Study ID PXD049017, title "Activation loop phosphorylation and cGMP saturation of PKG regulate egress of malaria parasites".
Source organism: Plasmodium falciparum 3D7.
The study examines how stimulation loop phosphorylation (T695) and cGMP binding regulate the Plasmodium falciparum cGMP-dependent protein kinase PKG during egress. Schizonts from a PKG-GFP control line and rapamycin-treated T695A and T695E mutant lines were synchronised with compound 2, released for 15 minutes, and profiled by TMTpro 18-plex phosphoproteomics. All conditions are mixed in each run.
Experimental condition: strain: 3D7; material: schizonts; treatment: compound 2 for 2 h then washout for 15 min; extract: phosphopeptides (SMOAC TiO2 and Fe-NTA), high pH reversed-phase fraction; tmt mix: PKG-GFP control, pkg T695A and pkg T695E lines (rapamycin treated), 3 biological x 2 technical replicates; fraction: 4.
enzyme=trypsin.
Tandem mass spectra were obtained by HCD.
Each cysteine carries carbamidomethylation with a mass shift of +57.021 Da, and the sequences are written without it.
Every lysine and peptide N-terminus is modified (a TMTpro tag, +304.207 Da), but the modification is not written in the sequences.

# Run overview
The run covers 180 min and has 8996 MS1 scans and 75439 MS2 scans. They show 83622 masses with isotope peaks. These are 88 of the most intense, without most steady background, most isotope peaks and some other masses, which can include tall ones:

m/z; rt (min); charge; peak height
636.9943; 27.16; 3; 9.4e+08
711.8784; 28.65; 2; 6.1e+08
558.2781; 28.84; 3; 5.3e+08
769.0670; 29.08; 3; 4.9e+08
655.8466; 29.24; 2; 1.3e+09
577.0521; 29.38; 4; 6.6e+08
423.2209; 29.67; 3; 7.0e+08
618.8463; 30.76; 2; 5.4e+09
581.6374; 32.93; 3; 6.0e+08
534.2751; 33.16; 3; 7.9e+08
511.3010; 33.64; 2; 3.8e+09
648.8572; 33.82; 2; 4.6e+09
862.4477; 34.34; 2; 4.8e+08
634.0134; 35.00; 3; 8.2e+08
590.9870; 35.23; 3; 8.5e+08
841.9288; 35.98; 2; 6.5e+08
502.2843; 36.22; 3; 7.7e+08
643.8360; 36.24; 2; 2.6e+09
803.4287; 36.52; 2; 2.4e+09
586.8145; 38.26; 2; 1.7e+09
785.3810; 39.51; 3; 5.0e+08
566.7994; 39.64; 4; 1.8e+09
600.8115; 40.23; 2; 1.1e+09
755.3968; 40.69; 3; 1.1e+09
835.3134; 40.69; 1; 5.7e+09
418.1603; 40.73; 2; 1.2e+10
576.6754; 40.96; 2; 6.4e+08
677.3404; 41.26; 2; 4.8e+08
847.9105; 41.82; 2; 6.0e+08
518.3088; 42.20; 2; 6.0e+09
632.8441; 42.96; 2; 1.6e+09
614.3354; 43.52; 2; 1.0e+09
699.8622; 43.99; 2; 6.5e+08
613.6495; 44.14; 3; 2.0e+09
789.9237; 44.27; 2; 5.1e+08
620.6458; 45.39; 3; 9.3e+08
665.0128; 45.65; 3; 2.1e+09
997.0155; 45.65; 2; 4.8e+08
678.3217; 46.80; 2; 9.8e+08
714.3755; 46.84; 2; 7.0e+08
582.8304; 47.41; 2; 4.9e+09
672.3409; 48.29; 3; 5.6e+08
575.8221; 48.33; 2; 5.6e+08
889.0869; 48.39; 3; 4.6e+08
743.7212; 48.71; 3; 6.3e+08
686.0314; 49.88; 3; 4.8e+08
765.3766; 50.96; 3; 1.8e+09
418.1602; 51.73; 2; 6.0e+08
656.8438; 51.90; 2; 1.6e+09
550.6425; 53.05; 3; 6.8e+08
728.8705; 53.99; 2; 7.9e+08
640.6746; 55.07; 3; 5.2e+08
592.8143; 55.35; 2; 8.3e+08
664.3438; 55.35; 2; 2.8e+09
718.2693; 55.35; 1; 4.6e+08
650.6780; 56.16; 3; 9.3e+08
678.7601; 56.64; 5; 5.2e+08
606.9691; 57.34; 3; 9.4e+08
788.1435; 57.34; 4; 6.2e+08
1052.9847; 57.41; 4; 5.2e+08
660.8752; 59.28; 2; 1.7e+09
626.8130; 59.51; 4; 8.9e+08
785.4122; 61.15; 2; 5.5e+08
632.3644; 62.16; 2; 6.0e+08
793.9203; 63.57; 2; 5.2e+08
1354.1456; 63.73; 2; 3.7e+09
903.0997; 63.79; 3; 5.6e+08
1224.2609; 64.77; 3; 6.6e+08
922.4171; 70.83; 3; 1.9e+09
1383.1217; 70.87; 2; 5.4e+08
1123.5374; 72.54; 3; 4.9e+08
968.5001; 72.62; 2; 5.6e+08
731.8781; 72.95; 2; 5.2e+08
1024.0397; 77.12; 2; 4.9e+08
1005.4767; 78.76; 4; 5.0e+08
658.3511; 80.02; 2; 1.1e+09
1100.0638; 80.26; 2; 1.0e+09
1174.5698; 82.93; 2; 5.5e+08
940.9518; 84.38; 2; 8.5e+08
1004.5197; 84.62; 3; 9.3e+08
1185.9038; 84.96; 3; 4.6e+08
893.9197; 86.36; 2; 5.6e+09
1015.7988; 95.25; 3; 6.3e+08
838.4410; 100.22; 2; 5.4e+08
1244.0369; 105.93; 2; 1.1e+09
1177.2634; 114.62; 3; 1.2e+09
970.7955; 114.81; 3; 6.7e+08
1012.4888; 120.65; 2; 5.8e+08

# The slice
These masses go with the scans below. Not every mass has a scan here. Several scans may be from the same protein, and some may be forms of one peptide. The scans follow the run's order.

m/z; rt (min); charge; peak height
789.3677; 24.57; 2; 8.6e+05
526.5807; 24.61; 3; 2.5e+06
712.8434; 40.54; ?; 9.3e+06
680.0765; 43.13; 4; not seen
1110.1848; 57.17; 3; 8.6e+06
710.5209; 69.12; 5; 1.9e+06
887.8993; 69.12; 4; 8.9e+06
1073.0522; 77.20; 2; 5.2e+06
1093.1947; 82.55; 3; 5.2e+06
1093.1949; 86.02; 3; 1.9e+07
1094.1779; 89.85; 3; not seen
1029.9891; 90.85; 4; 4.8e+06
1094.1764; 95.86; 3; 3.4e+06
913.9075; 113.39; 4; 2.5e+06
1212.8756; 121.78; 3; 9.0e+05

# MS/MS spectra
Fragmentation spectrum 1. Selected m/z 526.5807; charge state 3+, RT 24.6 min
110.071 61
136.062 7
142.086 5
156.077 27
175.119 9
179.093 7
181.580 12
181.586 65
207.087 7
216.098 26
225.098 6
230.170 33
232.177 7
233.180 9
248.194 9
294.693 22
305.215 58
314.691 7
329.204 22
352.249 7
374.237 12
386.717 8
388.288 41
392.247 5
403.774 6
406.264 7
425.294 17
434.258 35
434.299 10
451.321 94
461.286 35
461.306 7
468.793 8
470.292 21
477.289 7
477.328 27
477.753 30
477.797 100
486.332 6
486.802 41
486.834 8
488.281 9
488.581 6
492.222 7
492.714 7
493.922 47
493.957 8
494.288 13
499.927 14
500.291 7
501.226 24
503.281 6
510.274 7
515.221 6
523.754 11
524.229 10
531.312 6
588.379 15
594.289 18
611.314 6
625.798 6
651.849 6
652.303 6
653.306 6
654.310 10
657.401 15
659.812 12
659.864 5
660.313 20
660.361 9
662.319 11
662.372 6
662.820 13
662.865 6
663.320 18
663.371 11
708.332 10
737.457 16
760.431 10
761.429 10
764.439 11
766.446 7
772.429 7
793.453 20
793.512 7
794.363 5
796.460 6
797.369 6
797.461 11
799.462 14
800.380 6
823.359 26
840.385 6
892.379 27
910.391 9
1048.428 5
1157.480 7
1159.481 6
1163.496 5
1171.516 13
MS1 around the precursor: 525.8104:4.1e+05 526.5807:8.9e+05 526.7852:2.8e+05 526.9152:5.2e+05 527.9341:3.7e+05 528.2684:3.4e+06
Marked peaks: y1 +K at 451.321 | y2 +H at 588.379 | y2^2 at 294.693 | b1 +E at 434.258 | b2 +C at 594.289 | b3 +N at 708.332 | b4 +D at 823.359 | y1-17 at 434.299 | y3-98 at 657.401 | y3-98^2 at 329.204 | y4-98 at 772.429 | y4-98^2 at 386.717 | y6-98^2 at 523.754 | b5-98 at 892.379 | b6-98^2 at 515.221 | a1 at 406.264 | p-98^3 at 493.922 | H immonium at 110.071 | cleaved tag at 305.215
Proposed peptide: ECNDS(ph)HK 99%
Protein: Uncharacterized protein (PF3D7_1227700, Q8I5E1)

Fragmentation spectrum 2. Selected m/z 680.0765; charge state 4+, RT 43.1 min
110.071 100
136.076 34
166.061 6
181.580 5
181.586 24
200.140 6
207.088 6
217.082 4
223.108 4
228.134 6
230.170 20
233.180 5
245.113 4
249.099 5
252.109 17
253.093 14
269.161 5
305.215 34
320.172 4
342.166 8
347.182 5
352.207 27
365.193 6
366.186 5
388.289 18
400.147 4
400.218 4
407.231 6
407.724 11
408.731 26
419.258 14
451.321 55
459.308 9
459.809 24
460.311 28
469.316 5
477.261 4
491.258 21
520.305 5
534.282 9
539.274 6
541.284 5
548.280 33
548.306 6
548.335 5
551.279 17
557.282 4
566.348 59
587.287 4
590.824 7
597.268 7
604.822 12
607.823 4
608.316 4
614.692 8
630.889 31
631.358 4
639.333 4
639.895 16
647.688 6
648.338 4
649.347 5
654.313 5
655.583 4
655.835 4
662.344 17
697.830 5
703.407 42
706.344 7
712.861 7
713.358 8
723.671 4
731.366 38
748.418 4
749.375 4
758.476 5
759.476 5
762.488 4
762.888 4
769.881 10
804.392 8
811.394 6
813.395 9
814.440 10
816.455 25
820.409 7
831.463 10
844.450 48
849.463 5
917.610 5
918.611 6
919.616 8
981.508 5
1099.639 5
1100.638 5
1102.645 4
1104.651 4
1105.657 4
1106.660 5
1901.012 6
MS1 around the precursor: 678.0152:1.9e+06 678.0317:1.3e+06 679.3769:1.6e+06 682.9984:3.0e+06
Marked peaks: y1 +K at 451.321 | y2 +D at 566.348 | y3 +H at 703.407 | y3^2 at 352.207 | y4 +Q at 831.463 | y6^2 +SY at 541.284 | y9^2 +SEN at 706.344 | y10^2 +I at 762.888 | b1 +N at 419.258 | b2 +E at 548.306 | b3 +N at 662.344 | b7^2 at 597.268 | y2-18 at 548.335 | y4-17 at 814.440 | y4-18^2 at 407.231 | y4-17^2 at 407.724 | y8-17^2 at 654.313 | y9-17^2 at 697.830 | y11-17^2 at 811.394 | b4-98 at 731.366 | b5-98 at 844.450 | b6-98 at 981.508 | b6-98^2 at 491.258 | b7-98^2 at 548.280 | b8-98^2 at 604.822 | b9-98^2 at 648.338 | b10-98^2 at 712.861 | b11-98^2 at 769.881 | b12-98^2 at 813.395 | a2 at 520.305 | p-98^4 at 655.583 | internal NI-28 at 200.140 | internal SE at 217.082 | internal NI at 228.134 | internal HN at 252.109 | internal HD at 253.093 | internal IHN at 365.193 | H immonium at 110.071 | Y immonium at 136.076 | cleaved tag at 305.215 | p-98^4 isotope at 655.835 | b10-98^2 isotope at 713.358
Proposed peptide: NENS(ph)IHNISENSYQHDK 99%
Protein: Uncharacterized protein (PF3D7_1227700, Q8I5E1)

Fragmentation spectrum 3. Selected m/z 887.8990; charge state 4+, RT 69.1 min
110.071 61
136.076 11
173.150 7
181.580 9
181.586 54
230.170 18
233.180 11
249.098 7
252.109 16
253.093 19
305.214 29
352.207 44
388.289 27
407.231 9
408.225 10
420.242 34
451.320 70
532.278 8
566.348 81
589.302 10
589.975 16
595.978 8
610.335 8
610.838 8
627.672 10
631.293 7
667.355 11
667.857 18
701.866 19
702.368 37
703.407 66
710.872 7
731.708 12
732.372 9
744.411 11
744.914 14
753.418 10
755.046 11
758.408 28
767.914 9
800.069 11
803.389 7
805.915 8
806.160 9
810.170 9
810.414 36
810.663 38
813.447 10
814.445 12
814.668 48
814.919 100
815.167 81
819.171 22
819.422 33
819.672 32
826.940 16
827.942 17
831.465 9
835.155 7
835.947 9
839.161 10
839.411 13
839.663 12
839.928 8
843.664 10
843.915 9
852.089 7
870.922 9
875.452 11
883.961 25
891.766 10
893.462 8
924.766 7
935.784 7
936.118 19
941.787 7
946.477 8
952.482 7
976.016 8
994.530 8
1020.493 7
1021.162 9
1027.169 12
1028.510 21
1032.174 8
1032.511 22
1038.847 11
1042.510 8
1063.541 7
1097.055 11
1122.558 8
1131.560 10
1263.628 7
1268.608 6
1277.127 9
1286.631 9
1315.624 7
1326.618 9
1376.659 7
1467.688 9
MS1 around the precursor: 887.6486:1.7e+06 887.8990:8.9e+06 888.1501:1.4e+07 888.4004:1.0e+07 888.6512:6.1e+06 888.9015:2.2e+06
Against scan 2, this peptide measures about 831.29 Da heavier. The peaks in common include that scan's y1, y2, y3, y3^2 and y4.
Marked peaks: y1 +K at 451.320 | y2 +D at 566.348 | y3 +H at 703.407 | y3^2 at 352.207 | y4 +Q at 831.465 | y5 +Y at 994.530 | b1 +D at 420.242 | b8^2 at 610.335 | b9^2 +N at 667.355 | y4-17 at 814.445 | y4-18^2 at 407.231 | y6-98^2 at 532.278 | y7-98^2 at 589.302 | b10-98^2 at 701.866 | b11-98^2 at 758.408 | b12-98^2 at 826.940 | b13-98^2 at 883.961 | H immonium at 110.071 | Y immonium at 136.076 | cleaved tag at 305.214 | b8^2 isotope at 610.838 | b9^2 isotope at 667.857
Proposed peptide: DISLSRNENS(ph)IHNIS(ph)ENS(ph)YQHDK 95%
Protein: Uncharacterized protein (PF3D7_1227700, Q8I5E1)

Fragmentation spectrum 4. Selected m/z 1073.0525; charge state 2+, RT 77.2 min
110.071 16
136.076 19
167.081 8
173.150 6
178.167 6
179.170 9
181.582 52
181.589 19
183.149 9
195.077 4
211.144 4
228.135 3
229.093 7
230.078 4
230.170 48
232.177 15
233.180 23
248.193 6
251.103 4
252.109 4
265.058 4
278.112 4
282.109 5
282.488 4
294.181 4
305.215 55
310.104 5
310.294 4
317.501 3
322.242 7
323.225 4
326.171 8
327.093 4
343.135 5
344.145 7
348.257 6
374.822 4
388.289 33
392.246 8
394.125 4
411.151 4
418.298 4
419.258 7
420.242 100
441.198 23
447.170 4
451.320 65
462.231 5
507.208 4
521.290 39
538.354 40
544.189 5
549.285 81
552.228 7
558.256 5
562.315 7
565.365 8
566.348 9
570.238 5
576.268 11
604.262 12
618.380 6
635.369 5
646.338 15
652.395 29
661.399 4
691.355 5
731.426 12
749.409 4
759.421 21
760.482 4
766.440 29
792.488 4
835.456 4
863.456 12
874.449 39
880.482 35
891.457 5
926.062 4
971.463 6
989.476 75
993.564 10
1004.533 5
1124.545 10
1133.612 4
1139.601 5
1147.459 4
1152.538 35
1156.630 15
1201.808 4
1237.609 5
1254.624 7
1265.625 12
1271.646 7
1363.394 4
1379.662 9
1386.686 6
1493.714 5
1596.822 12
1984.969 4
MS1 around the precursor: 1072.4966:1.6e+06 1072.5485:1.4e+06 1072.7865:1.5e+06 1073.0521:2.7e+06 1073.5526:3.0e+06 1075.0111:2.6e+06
Marked peaks: y1 +K at 451.320 | y2 +S at 538.354 | y3 +N at 652.395 | y4 +N at 766.440 | y5 +N at 880.482 | y6 +I at 993.564 | y7 +Y at 1156.630 | y8 +D at 1271.646 | y9 +D at 1386.686 | y11 +PI at 1596.822 | b1 +D at 420.242 | b2 +E at 549.285 | b3 +P at 646.338 | b4 +I at 759.421 | b5 +D at 874.449 | b6 +D at 989.476 | b7 +Y at 1152.538 | b8 +I at 1265.625 | b9 +N at 1379.662 | b10 +N at 1493.714 | y3-17 at 635.369 | y4-17 at 749.409 | y5-17 at 863.456 | y7-17 at 1139.601 | y8-17 at 1254.624 | b6-18 at 971.463 | a1 at 392.246 | a2 at 521.290 | a4 at 731.426 | a7 at 1124.545 | internal PI-28 at 183.149 | internal PI at 211.144 | internal IN at 228.135 | internal NN at 229.093 | internal PID at 326.171 | internal NNN at 343.135 | internal IDD at 344.145 | internal DDY at 394.125 | internal PIDD at 441.198 | internal IDDY at 507.208 | internal PIDDY at 604.262 | Y immonium at 136.076 | cleaved tag at 305.215
Proposed peptide: DEPIDDYINNNSK 99%
Protein: Plasmodium RESA N-terminal domain-containing protein (PF3D7_0801000, Q8IAK9)

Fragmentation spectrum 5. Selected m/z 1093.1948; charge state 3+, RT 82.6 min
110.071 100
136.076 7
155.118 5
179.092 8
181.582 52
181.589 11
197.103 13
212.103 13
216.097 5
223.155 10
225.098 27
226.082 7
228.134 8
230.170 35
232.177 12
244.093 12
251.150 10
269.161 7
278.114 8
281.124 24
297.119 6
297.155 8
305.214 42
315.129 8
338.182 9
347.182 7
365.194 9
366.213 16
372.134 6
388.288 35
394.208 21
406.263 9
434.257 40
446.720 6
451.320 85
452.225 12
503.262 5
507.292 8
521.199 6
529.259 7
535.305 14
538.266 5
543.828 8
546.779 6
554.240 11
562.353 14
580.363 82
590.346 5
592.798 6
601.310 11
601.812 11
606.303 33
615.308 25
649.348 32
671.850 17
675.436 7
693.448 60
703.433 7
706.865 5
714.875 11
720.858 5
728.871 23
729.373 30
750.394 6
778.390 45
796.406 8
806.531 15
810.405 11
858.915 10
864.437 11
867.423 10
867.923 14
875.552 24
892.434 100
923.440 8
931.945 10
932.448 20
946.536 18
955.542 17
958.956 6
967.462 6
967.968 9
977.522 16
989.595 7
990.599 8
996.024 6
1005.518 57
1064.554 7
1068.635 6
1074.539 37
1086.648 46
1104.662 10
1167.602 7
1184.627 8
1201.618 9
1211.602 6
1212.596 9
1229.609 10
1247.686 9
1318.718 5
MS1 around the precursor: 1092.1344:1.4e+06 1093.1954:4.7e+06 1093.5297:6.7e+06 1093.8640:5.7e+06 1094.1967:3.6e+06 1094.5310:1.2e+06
Marked peaks: y1 +K at 451.320 | y2 +E at 580.363 | y3 +I at 693.448 | y4 +I at 806.531 | y7 +PNS(ph) at 1184.627 | b1 +E at 434.257 | b2 +T at 535.305 | b3 +N at 649.348 | b4 +E at 778.390 | b5 +N at 892.434 | b6 +I at 1005.518 | b8 +SH at 1229.609 | b8^2 at 615.308 | b9^2 +L at 671.850 | b10^2 +N at 728.871 | b11^2 +Y at 810.405 | b12^2 +N at 867.423 | b13^2 +E at 931.945 | b14^2 +A at 967.462 | y2-18 at 562.353 | y3-18 at 675.436 | y5-98 at 875.552 | y6-98 at 989.595 | y7-98 at 1086.648 | y7-17 at 1167.602 | y7-98^2 at 543.828 | y18-98^2 at 1201.618 | b7-18 at 1074.539 | b8-18 at 1211.602 | b8-18^2 at 606.303 | b12-17^2 at 858.915 | b13-17^2 at 923.440 | b14-17^2 at 958.956 | a1 at 406.263 | a4 at 750.394 | a5 at 864.437 | a6 at 977.522 | internal SH-28 at 197.103 | internal PN at 212.103 | internal TN at 216.097 | internal HL-28 at 223.155 | internal SH at 225.098 | internal NE-18 at 226.082 | internal NI at 228.134 | internal NE at 244.093 | internal HL at 251.150 | internal NY at 278.114 | internal NEA-18 at 297.119 | internal NEA at 315.129 | internal ISH at 338.182 | internal HLN at 365.194 | internal CPN at 372.134 | internal NISH at 452.225 | internal NYNE at 521.199 | H immonium at 110.071 | Y immonium at 136.076 | cleaved tag at 305.214 | b10^2 isotope at 729.373 | b12^2 isotope at 867.923 | b13^2 isotope at 932.448 | b14^2 isotope at 967.968 | y6-98 isotope at 990.599 | b8-18 isotope at 1212.596
Proposed peptide: ETNENISHLNYNEACPNS(ph)IIEK 99%
Protein: Uncharacterized protein (PF3D7_1227700, Q8I5E1)

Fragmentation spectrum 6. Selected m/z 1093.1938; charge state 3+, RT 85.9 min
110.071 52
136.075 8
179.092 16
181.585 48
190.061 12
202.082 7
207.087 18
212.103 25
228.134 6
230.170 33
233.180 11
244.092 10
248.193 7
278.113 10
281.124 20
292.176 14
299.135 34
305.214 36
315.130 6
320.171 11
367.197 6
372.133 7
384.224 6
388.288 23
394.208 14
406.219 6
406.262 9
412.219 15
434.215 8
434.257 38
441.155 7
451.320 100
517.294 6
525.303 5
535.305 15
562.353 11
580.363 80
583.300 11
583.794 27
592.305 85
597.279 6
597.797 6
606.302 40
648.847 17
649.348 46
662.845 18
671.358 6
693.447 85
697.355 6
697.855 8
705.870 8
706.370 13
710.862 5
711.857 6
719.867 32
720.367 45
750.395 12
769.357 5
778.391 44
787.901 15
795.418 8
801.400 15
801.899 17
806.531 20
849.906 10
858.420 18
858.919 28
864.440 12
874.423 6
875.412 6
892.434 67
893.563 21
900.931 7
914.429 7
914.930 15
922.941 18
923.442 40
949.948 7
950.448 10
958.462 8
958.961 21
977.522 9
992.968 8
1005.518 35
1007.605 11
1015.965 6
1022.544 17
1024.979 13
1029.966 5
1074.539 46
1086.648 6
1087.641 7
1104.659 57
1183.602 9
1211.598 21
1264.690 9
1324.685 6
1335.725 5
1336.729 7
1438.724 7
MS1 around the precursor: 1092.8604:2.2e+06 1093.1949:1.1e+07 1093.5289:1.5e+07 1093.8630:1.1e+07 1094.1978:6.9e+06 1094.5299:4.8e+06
Same precursor as scan 5, but 3 min later. A modification may sit on another residue here, which would move the fragments between the two sites. Recurring here: that scan's b3, b4, b5, b6, y1, y2, y3 and y4.
Marked peaks: y1 +K at 451.320 | y2 +E at 580.363 | y3 +I at 693.447 | y4 +I at 806.531 | y5 +S at 893.563 | y6 +N at 1007.605 | y7 +P at 1104.659 | y8 +C at 1264.690 | y9 +A at 1335.725 | b1 +E at 434.257 | b2 +T at 535.305 | b3 +N at 649.348 | b4 +E at 778.391 | b5 +N at 892.434 | b6 +I at 1005.518 | y2-18 at 562.353 | y7-18 at 1086.648 | y7-17 at 1087.641 | b2-18 at 517.294 | b5-18 at 874.423 | b5-17 at 875.412 | b7-98 at 1074.539 | b8-98 at 1211.598 | b8-98^2 at 606.302 | b9-98 at 1324.685 | b9-98^2 at 662.845 | b10-98 at 1438.724 | b10-98^2 at 719.867 | b11-98^2 at 801.400 | b12-98^2 at 858.420 | b13-98^2 at 922.941 | b14-98^2 at 958.462 | a1 at 406.262 | a4 at 750.395 | a5 at 864.440 | a6 at 977.522 | internal NS at 202.082 | internal PN at 212.103 | internal NI at 228.134 | internal NE at 244.092 | internal NY at 278.113 | internal PNS-18 at 281.124 | internal PNS at 299.135 | internal NEA at 315.130 | internal CPN at 372.133 | internal PNSI at 412.219 | internal PNSII at 525.303 | H immonium at 110.071 | Y immonium at 136.075 | cleaved tag at 305.214 | b10-98^2 isotope at 720.367 | b11-98^2 isotope at 801.899 | b12-98^2 isotope at 858.919 | y9 isotope at 1336.729
Proposed peptide: ETNENIS(ph)HLNYNEACPNSIIEK 99%
Protein: Uncharacterized protein (PF3D7_1227700, Q8I5E1)

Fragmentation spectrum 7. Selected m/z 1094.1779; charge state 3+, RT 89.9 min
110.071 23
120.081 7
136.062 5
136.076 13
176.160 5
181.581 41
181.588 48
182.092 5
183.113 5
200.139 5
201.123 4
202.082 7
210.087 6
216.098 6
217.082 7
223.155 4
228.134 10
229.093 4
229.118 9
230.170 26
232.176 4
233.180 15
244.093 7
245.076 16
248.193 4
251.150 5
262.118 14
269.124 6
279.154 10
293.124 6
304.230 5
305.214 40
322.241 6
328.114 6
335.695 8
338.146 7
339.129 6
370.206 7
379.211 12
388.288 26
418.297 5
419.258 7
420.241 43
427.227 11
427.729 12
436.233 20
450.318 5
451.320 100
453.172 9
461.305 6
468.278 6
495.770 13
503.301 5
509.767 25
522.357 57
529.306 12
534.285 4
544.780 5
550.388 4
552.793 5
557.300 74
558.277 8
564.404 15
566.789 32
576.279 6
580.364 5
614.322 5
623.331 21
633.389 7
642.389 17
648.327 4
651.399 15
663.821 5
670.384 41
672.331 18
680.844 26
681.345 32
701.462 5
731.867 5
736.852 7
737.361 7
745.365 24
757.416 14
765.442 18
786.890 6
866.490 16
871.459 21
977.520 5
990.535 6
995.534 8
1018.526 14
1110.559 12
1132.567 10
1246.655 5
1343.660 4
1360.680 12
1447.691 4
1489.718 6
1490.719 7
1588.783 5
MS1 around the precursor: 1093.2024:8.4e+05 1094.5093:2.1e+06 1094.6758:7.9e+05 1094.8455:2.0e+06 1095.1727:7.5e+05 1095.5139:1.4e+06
Marked peaks: y1 +K at 451.320 | y2 +A at 522.357 | y3 +E at 651.399 | y4 +N at 765.442 | y5 +T at 866.490 | y6 +E at 995.534 | y7 +D at 1110.559 | b1 +D at 420.241 | b2 +H at 557.300 | b2^2 at 279.154 | b3 +I at 670.384 | b3^2 at 335.695 | b4 +S at 757.416 | b4^2 at 379.211 | b5 +N at 871.459 | b5^2 at 436.233 | b6 +F at 1018.526 | b6^2 at 509.767 | b7 +N at 1132.567 | b7^2 at 566.789 | b8^2 +L at 623.331 | b9 +D at 1360.680 | b9^2 at 680.844 | b10 +E at 1489.718 | b10^2 at 745.365 | b11 +V at 1588.783 | y3-18 at 633.389 | y6-18 at 977.520 | b4-18^2 at 370.206 | b5-18^2 at 427.227 | b7-17^2 at 558.277 | b8-18^2 at 614.322 | b9-17 at 1343.660 | b9-17^2 at 672.331 | b10-17^2 at 736.852 | a2 at 529.306 | a3 at 642.389 | a6 at 990.535 | internal IS-18 at 183.113 | internal NL-28 at 200.139 | internal IS at 201.123 | internal SN at 202.082 | internal TN at 216.098 | internal ES at 217.082 | internal HI-28 at 223.155 | internal NL at 228.134 | internal LD at 229.118 | internal QD at 244.093 | internal DE at 245.076 | internal HI at 251.150 | internal NF at 262.118 | H immonium at 110.071 | F immonium at 120.081 | cleaved tag at 305.214 | b9^2 isotope at 681.345 | b10-17^2 isotope at 737.361 | b10 isotope at 1490.719
Proposed peptide: DHISNFNLDEVESS(ph)AQDETNEAK 50% / DHISNFNLDEVES(ph)SAQDETNEAK 50%
Protein: Uncharacterized protein (PF3D7_1227700, Q8I5E1)

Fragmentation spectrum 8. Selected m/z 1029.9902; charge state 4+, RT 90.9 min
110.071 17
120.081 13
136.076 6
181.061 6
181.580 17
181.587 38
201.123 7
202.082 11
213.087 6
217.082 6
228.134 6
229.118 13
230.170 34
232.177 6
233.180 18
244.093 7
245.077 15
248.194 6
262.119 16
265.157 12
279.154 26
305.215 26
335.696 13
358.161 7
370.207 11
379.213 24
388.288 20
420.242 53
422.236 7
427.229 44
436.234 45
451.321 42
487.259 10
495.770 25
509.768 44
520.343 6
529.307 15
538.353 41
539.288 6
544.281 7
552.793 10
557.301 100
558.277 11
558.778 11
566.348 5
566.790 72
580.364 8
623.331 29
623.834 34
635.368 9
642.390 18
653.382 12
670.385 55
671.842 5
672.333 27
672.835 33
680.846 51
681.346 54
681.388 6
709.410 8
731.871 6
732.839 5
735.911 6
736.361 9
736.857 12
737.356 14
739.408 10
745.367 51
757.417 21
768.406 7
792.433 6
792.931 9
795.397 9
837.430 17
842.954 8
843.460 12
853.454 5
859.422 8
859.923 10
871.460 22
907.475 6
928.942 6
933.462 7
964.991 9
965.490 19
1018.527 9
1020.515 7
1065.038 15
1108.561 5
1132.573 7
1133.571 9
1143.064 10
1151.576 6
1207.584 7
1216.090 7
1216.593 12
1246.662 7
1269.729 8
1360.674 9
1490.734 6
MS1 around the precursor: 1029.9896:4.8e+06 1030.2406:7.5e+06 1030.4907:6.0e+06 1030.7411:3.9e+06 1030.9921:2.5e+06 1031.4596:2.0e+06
Marked peaks: y1 +K at 451.321 | y2 +S at 538.353 | y3 +D at 653.382 | y4 +D at 768.406 | b1 +D at 420.242 | b2 +H at 557.301 | b2^2 at 279.154 | b3 +I at 670.385 | b3^2 at 335.696 | b4 +S at 757.417 | b4^2 at 379.213 | b5 +N at 871.460 | b5^2 at 436.234 | b6 +F at 1018.527 | b6^2 at 509.768 | b7 +N at 1132.573 | b7^2 at 566.790 | b8^2 +L at 623.331 | b9 +D at 1360.674 | b9^2 at 680.846 | b10^2 +E at 745.367 | b12^2 +VE at 859.422 | y2-18 at 520.343 | y3-18 at 635.368 | y5-98 at 837.430 | y6-98 at 1269.729 | y9-98^2 at 792.433 | y10-98^2 at 842.954 | y11-98^2 at 907.475 | y12-98^2 at 964.991 | y16-98^2 at 1151.576 | y17-98^2 at 1216.090 | b2-18 at 539.288 | b4-18 at 739.408 | b4-18^2 at 370.207 | b5-18 at 853.454 | b5-18^2 at 427.229 | b7-17^2 at 558.277 | b9-18^2 at 671.842 | b9-17^2 at 672.333 | b10-18^2 at 736.361 | b10-17^2 at 736.857 | a2 at 529.307 | a3 at 642.390 | a5 at 843.460 | internal IS at 201.123 | internal SN at 202.082 | internal ES at 217.082 | internal NL at 228.134 | internal LD at 229.118 | internal QD at 244.093 | internal DE at 245.077 | internal NF at 262.119 | internal LDE at 358.161 | H immonium at 110.071 | F immonium at 120.081 | cleaved tag at 305.215 | b7-17^2 isotope at 558.778 | b8^2 isotope at 623.834 | b9-17^2 isotope at 672.835 | b9^2 isotope at 681.346 | b10-17^2 isotope at 737.356 | y9-98^2 isotope at 792.931 | b12^2 isotope at 859.923 | y12-98^2 isotope at 965.490 | b7 isotope at 1133.571 | y17-98^2 isotope at 1216.593
Proposed peptide: DHISNFNLDEVESSAQDETNEAKS(ph)DDSK 99%
Protein: Uncharacterized protein (PF3D7_1227700, Q8I5E1)

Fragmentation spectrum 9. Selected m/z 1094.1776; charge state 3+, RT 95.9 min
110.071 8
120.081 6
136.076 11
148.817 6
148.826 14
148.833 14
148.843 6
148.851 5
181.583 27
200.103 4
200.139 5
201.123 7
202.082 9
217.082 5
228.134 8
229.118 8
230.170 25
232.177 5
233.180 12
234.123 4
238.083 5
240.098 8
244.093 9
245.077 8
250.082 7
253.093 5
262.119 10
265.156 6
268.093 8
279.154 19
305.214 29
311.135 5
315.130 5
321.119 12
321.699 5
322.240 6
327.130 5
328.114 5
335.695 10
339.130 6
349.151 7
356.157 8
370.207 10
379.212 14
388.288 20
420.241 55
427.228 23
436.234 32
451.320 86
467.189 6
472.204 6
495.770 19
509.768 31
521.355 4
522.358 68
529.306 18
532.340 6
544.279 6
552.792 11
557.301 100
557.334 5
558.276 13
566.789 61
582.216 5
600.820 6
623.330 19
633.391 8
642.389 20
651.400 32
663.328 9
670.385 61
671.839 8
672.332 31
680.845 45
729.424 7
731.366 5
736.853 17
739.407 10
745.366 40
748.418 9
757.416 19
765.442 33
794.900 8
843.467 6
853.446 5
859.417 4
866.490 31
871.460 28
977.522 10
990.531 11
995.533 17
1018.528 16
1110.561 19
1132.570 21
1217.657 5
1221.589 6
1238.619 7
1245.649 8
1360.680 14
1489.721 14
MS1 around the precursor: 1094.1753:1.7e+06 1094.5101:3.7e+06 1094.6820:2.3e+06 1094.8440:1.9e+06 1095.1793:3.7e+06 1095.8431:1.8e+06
Against scan 8, the neutral mass is about 836.42 Da lighter. Recurring here: that scan's b7, b7^2, b8^2, b9, b9^2, b10^2, b12^2 and y1.
Marked peaks: y1 +K at 451.320 | y2 +A at 522.358 | y3 +E at 651.400 | y4 +N at 765.442 | y5 +T at 866.490 | y6 +E at 995.533 | y7 +D at 1110.561 | y8 +Q at 1238.619 | b1 +D at 420.241 | b2 +H at 557.301 | b2^2 at 279.154 | b3 +I at 670.385 | b3^2 at 335.695 | b4 +S at 757.416 | b4^2 at 379.212 | b5 +N at 871.460 | b5^2 at 436.234 | b6 +F at 1018.528 | b6^2 at 509.768 | b7 +N at 1132.570 | b7^2 at 566.789 | b8 +L at 1245.649 | b8^2 at 623.330 | b9 +D at 1360.680 | b9^2 at 680.845 | b10 +E at 1489.721 | b10^2 at 745.366 | b11^2 +V at 794.900 | b12^2 +E at 859.417 | y3-18 at 633.391 | y4-17 at 748.418 | y6-18 at 977.522 | y8-17 at 1221.589 | b4-18 at 739.407 | b4-18^2 at 370.207 | b5-18 at 853.446 | b5-18^2 at 427.228 | b7-17^2 at 558.276 | b9-18^2 at 671.839 | b9-17^2 at 672.332 | b10-17^2 at 736.853 | a2 at 529.306 | a3 at 642.389 | a4 at 729.424 | a5 at 843.467 | a6 at 990.531 | a8 at 1217.657 | internal AQ at 200.103 | internal NL-28 at 200.139 | internal IS at 201.123 | internal SN at 202.082 | internal DE-28 at 217.082 | internal NL at 228.134 | internal LD at 229.118 | internal NF-28 at 234.123 | internal QD at 244.093 | internal DE at 245.077 | internal NF at 262.119 | internal AQD at 315.130 | internal SNF at 349.151 | internal NLDE at 472.204 | H immonium at 110.071 | F immonium at 120.081 | cleaved tag at 305.214
Proposed peptide: DHISNFNLDEVES(ph)SAQDETNEAK 55% / DHISNFNLDEVESS(ph)AQDETNEAK 40%
Protein: Uncharacterized protein (PF3D7_1227700, Q8I5E1)

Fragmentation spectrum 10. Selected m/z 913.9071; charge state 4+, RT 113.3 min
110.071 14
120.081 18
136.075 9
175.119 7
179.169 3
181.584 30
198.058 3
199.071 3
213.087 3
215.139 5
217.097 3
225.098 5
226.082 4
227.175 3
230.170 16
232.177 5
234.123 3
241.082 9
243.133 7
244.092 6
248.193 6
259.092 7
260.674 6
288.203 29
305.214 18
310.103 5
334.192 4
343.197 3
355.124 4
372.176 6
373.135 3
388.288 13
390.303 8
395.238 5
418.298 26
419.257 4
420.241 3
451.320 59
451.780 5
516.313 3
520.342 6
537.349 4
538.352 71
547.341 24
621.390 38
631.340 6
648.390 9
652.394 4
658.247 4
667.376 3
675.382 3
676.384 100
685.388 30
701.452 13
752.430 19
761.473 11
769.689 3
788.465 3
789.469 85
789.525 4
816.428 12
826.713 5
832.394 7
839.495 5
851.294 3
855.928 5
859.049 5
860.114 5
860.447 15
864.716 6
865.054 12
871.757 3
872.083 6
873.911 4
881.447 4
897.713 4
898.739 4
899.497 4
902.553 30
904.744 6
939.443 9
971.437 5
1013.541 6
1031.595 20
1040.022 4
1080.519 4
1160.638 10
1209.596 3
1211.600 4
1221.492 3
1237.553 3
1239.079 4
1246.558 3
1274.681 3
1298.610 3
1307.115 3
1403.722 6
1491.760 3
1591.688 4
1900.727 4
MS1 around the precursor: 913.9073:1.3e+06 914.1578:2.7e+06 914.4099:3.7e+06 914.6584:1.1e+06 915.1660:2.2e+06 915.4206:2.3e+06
Marked peaks: y1 +K at 451.320 | y2 +S at 538.352 | y3 +M(ox) at 685.388 | y3^2 at 343.197 | y4 +M at 816.428 | b1 +L at 418.298 | b2 +E at 547.341 | b3 +E at 676.384 | b4 +I at 789.469 | b5 +I at 902.553 | b6 +E at 1031.595 | b7 +E at 1160.638 | b8 +N at 1274.681 | b9 +E at 1403.722 | y2-18 at 520.342 | y2-18^2 at 260.674 | y3-64 at 621.390 | y3-18 at 667.376 | y3-18^2 at 334.192 | y4-64 at 752.430 | y5-64 at 899.497 | y6-64 at 1013.541 | y12-98^2 at 873.911 | b12-98^2 at 855.928 | a1 at 390.303 | a3 at 648.390 | a4 at 761.473 | internal EI-28 at 215.139 | internal EN-18 at 226.082 | internal II at 227.175 | internal EE-18 at 241.082 | internal EI at 243.133 | internal EN at 244.092 | internal EE at 259.092 | internal EEN-18 at 355.124 | internal EEI at 372.176 | internal EEN at 373.135 | H immonium at 110.071 | F immonium at 120.081 | cleaved tag at 305.214
Proposed peptide: LEEIIEENES(ph)HTERT(ph)EGDNFMM(ox)SK 50% / LEEIIEENESHT(ph)ERT(ph)EGDNFMM(ox)SK 45%
Protein: Uncharacterized protein (PF3D7_1227700, Q8I5E1)

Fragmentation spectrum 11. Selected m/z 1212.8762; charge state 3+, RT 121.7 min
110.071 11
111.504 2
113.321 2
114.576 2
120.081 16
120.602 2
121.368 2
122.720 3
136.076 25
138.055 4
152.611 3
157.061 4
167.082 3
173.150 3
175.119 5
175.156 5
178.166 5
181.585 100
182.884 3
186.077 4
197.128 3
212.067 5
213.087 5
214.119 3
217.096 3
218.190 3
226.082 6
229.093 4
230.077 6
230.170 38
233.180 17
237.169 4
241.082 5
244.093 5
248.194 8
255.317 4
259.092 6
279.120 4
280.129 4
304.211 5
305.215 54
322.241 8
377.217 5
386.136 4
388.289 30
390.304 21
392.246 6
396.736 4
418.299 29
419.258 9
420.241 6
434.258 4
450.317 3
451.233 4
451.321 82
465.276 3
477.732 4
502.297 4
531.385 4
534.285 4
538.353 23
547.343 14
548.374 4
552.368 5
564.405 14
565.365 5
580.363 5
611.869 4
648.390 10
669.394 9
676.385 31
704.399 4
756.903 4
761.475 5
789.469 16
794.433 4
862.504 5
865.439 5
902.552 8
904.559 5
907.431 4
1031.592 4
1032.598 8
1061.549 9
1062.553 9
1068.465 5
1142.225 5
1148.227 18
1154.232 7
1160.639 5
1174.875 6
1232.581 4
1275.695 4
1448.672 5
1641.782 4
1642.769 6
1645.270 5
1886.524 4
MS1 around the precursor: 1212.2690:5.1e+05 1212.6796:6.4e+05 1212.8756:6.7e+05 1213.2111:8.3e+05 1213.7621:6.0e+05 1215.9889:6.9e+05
Marked peaks: y1 +K at 451.321 | y2 +S at 538.353 | y3 +M at 669.394 | y6 +NFM at 1061.549 | b1 +L at 418.299 | b2 +E at 547.343 | b3 +E at 676.385 | b4 +I at 789.469 | b5 +I at 902.552 | b6 +E at 1031.592 | b7 +E at 1160.639 | y15-98^2 at 1068.465 | a1 at 390.304 | a3 at 648.390 | a4 at 761.475 | H immonium at 110.071 | F immonium at 120.081 | cleaved tag at 305.215 | y6 isotope at 1062.553
Proposed peptide: LEEIIEENES(ph)HTERT(ph)EGDNFMMSK 40% / LEEIIEENES(ph)HT(ph)ERTEGDNFMMSK 30% / LEEIIEENESHT(ph)ERT(ph)EGDNFMMSK 25%
Protein: Uncharacterized protein (PF3D7_1227700, Q8I5E1)

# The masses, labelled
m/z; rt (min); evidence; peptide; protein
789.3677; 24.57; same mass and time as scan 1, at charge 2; ECNDS(ph)HK; Uncharacterized protein (Q8I5E1)
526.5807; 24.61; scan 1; ECNDS(ph)HK; Uncharacterized protein (Q8I5E1)
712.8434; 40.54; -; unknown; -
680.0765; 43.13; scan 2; NENS(ph)IHNISENSYQHDK; Uncharacterized protein (Q8I5E1)
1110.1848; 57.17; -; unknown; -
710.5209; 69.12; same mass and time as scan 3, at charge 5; DISLSRNENS(ph)IHNIS(ph)ENS(ph)YQHDK; Uncharacterized protein (Q8I5E1)
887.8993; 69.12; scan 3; DISLSRNENS(ph)IHNIS(ph)ENS(ph)YQHDK; Uncharacterized protein (Q8I5E1)
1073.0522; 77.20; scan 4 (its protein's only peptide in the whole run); DEPIDDYINNNSK; Plasmodium RESA N-terminal domain-containing protein (Q8IAK9) (rests on one peptide)
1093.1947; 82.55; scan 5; ETNENISHLNYNEACPNS(ph)IIEK; Uncharacterized protein (Q8I5E1)
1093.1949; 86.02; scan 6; ETNENIS(ph)HLNYNEACPNSIIEK; Uncharacterized protein (Q8I5E1)
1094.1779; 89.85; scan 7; DHISNFNLDEVESS(ph)AQDETNEAK (site uncertain); Uncharacterized protein (Q8I5E1)
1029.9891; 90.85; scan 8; DHISNFNLDEVESSAQDETNEAKS(ph)DDSK; Uncharacterized protein (Q8I5E1)
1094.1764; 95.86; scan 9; DHISNFNLDEVES(ph)SAQDETNEAK (site uncertain); Uncharacterized protein (Q8I5E1)
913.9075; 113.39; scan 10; LEEIIEENES(ph)HTERT(ph)EGDNFMM(ox)SK (site uncertain); Uncharacterized protein (Q8I5E1)
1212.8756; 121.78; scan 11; LEEIIEENES(ph)HTERT(ph)EGDNFMMSK (site uncertain); Uncharacterized protein (Q8I5E1)

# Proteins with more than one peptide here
- Scans 1, 2, 3, 5, 6, 7, 8, 9, 10 and 11: 7 peptides of Uncharacterized protein (PF3D7_1227700, Q8I5E1). These scans cover residues 48-69, 97-154 and 201-224 of its 771 residues.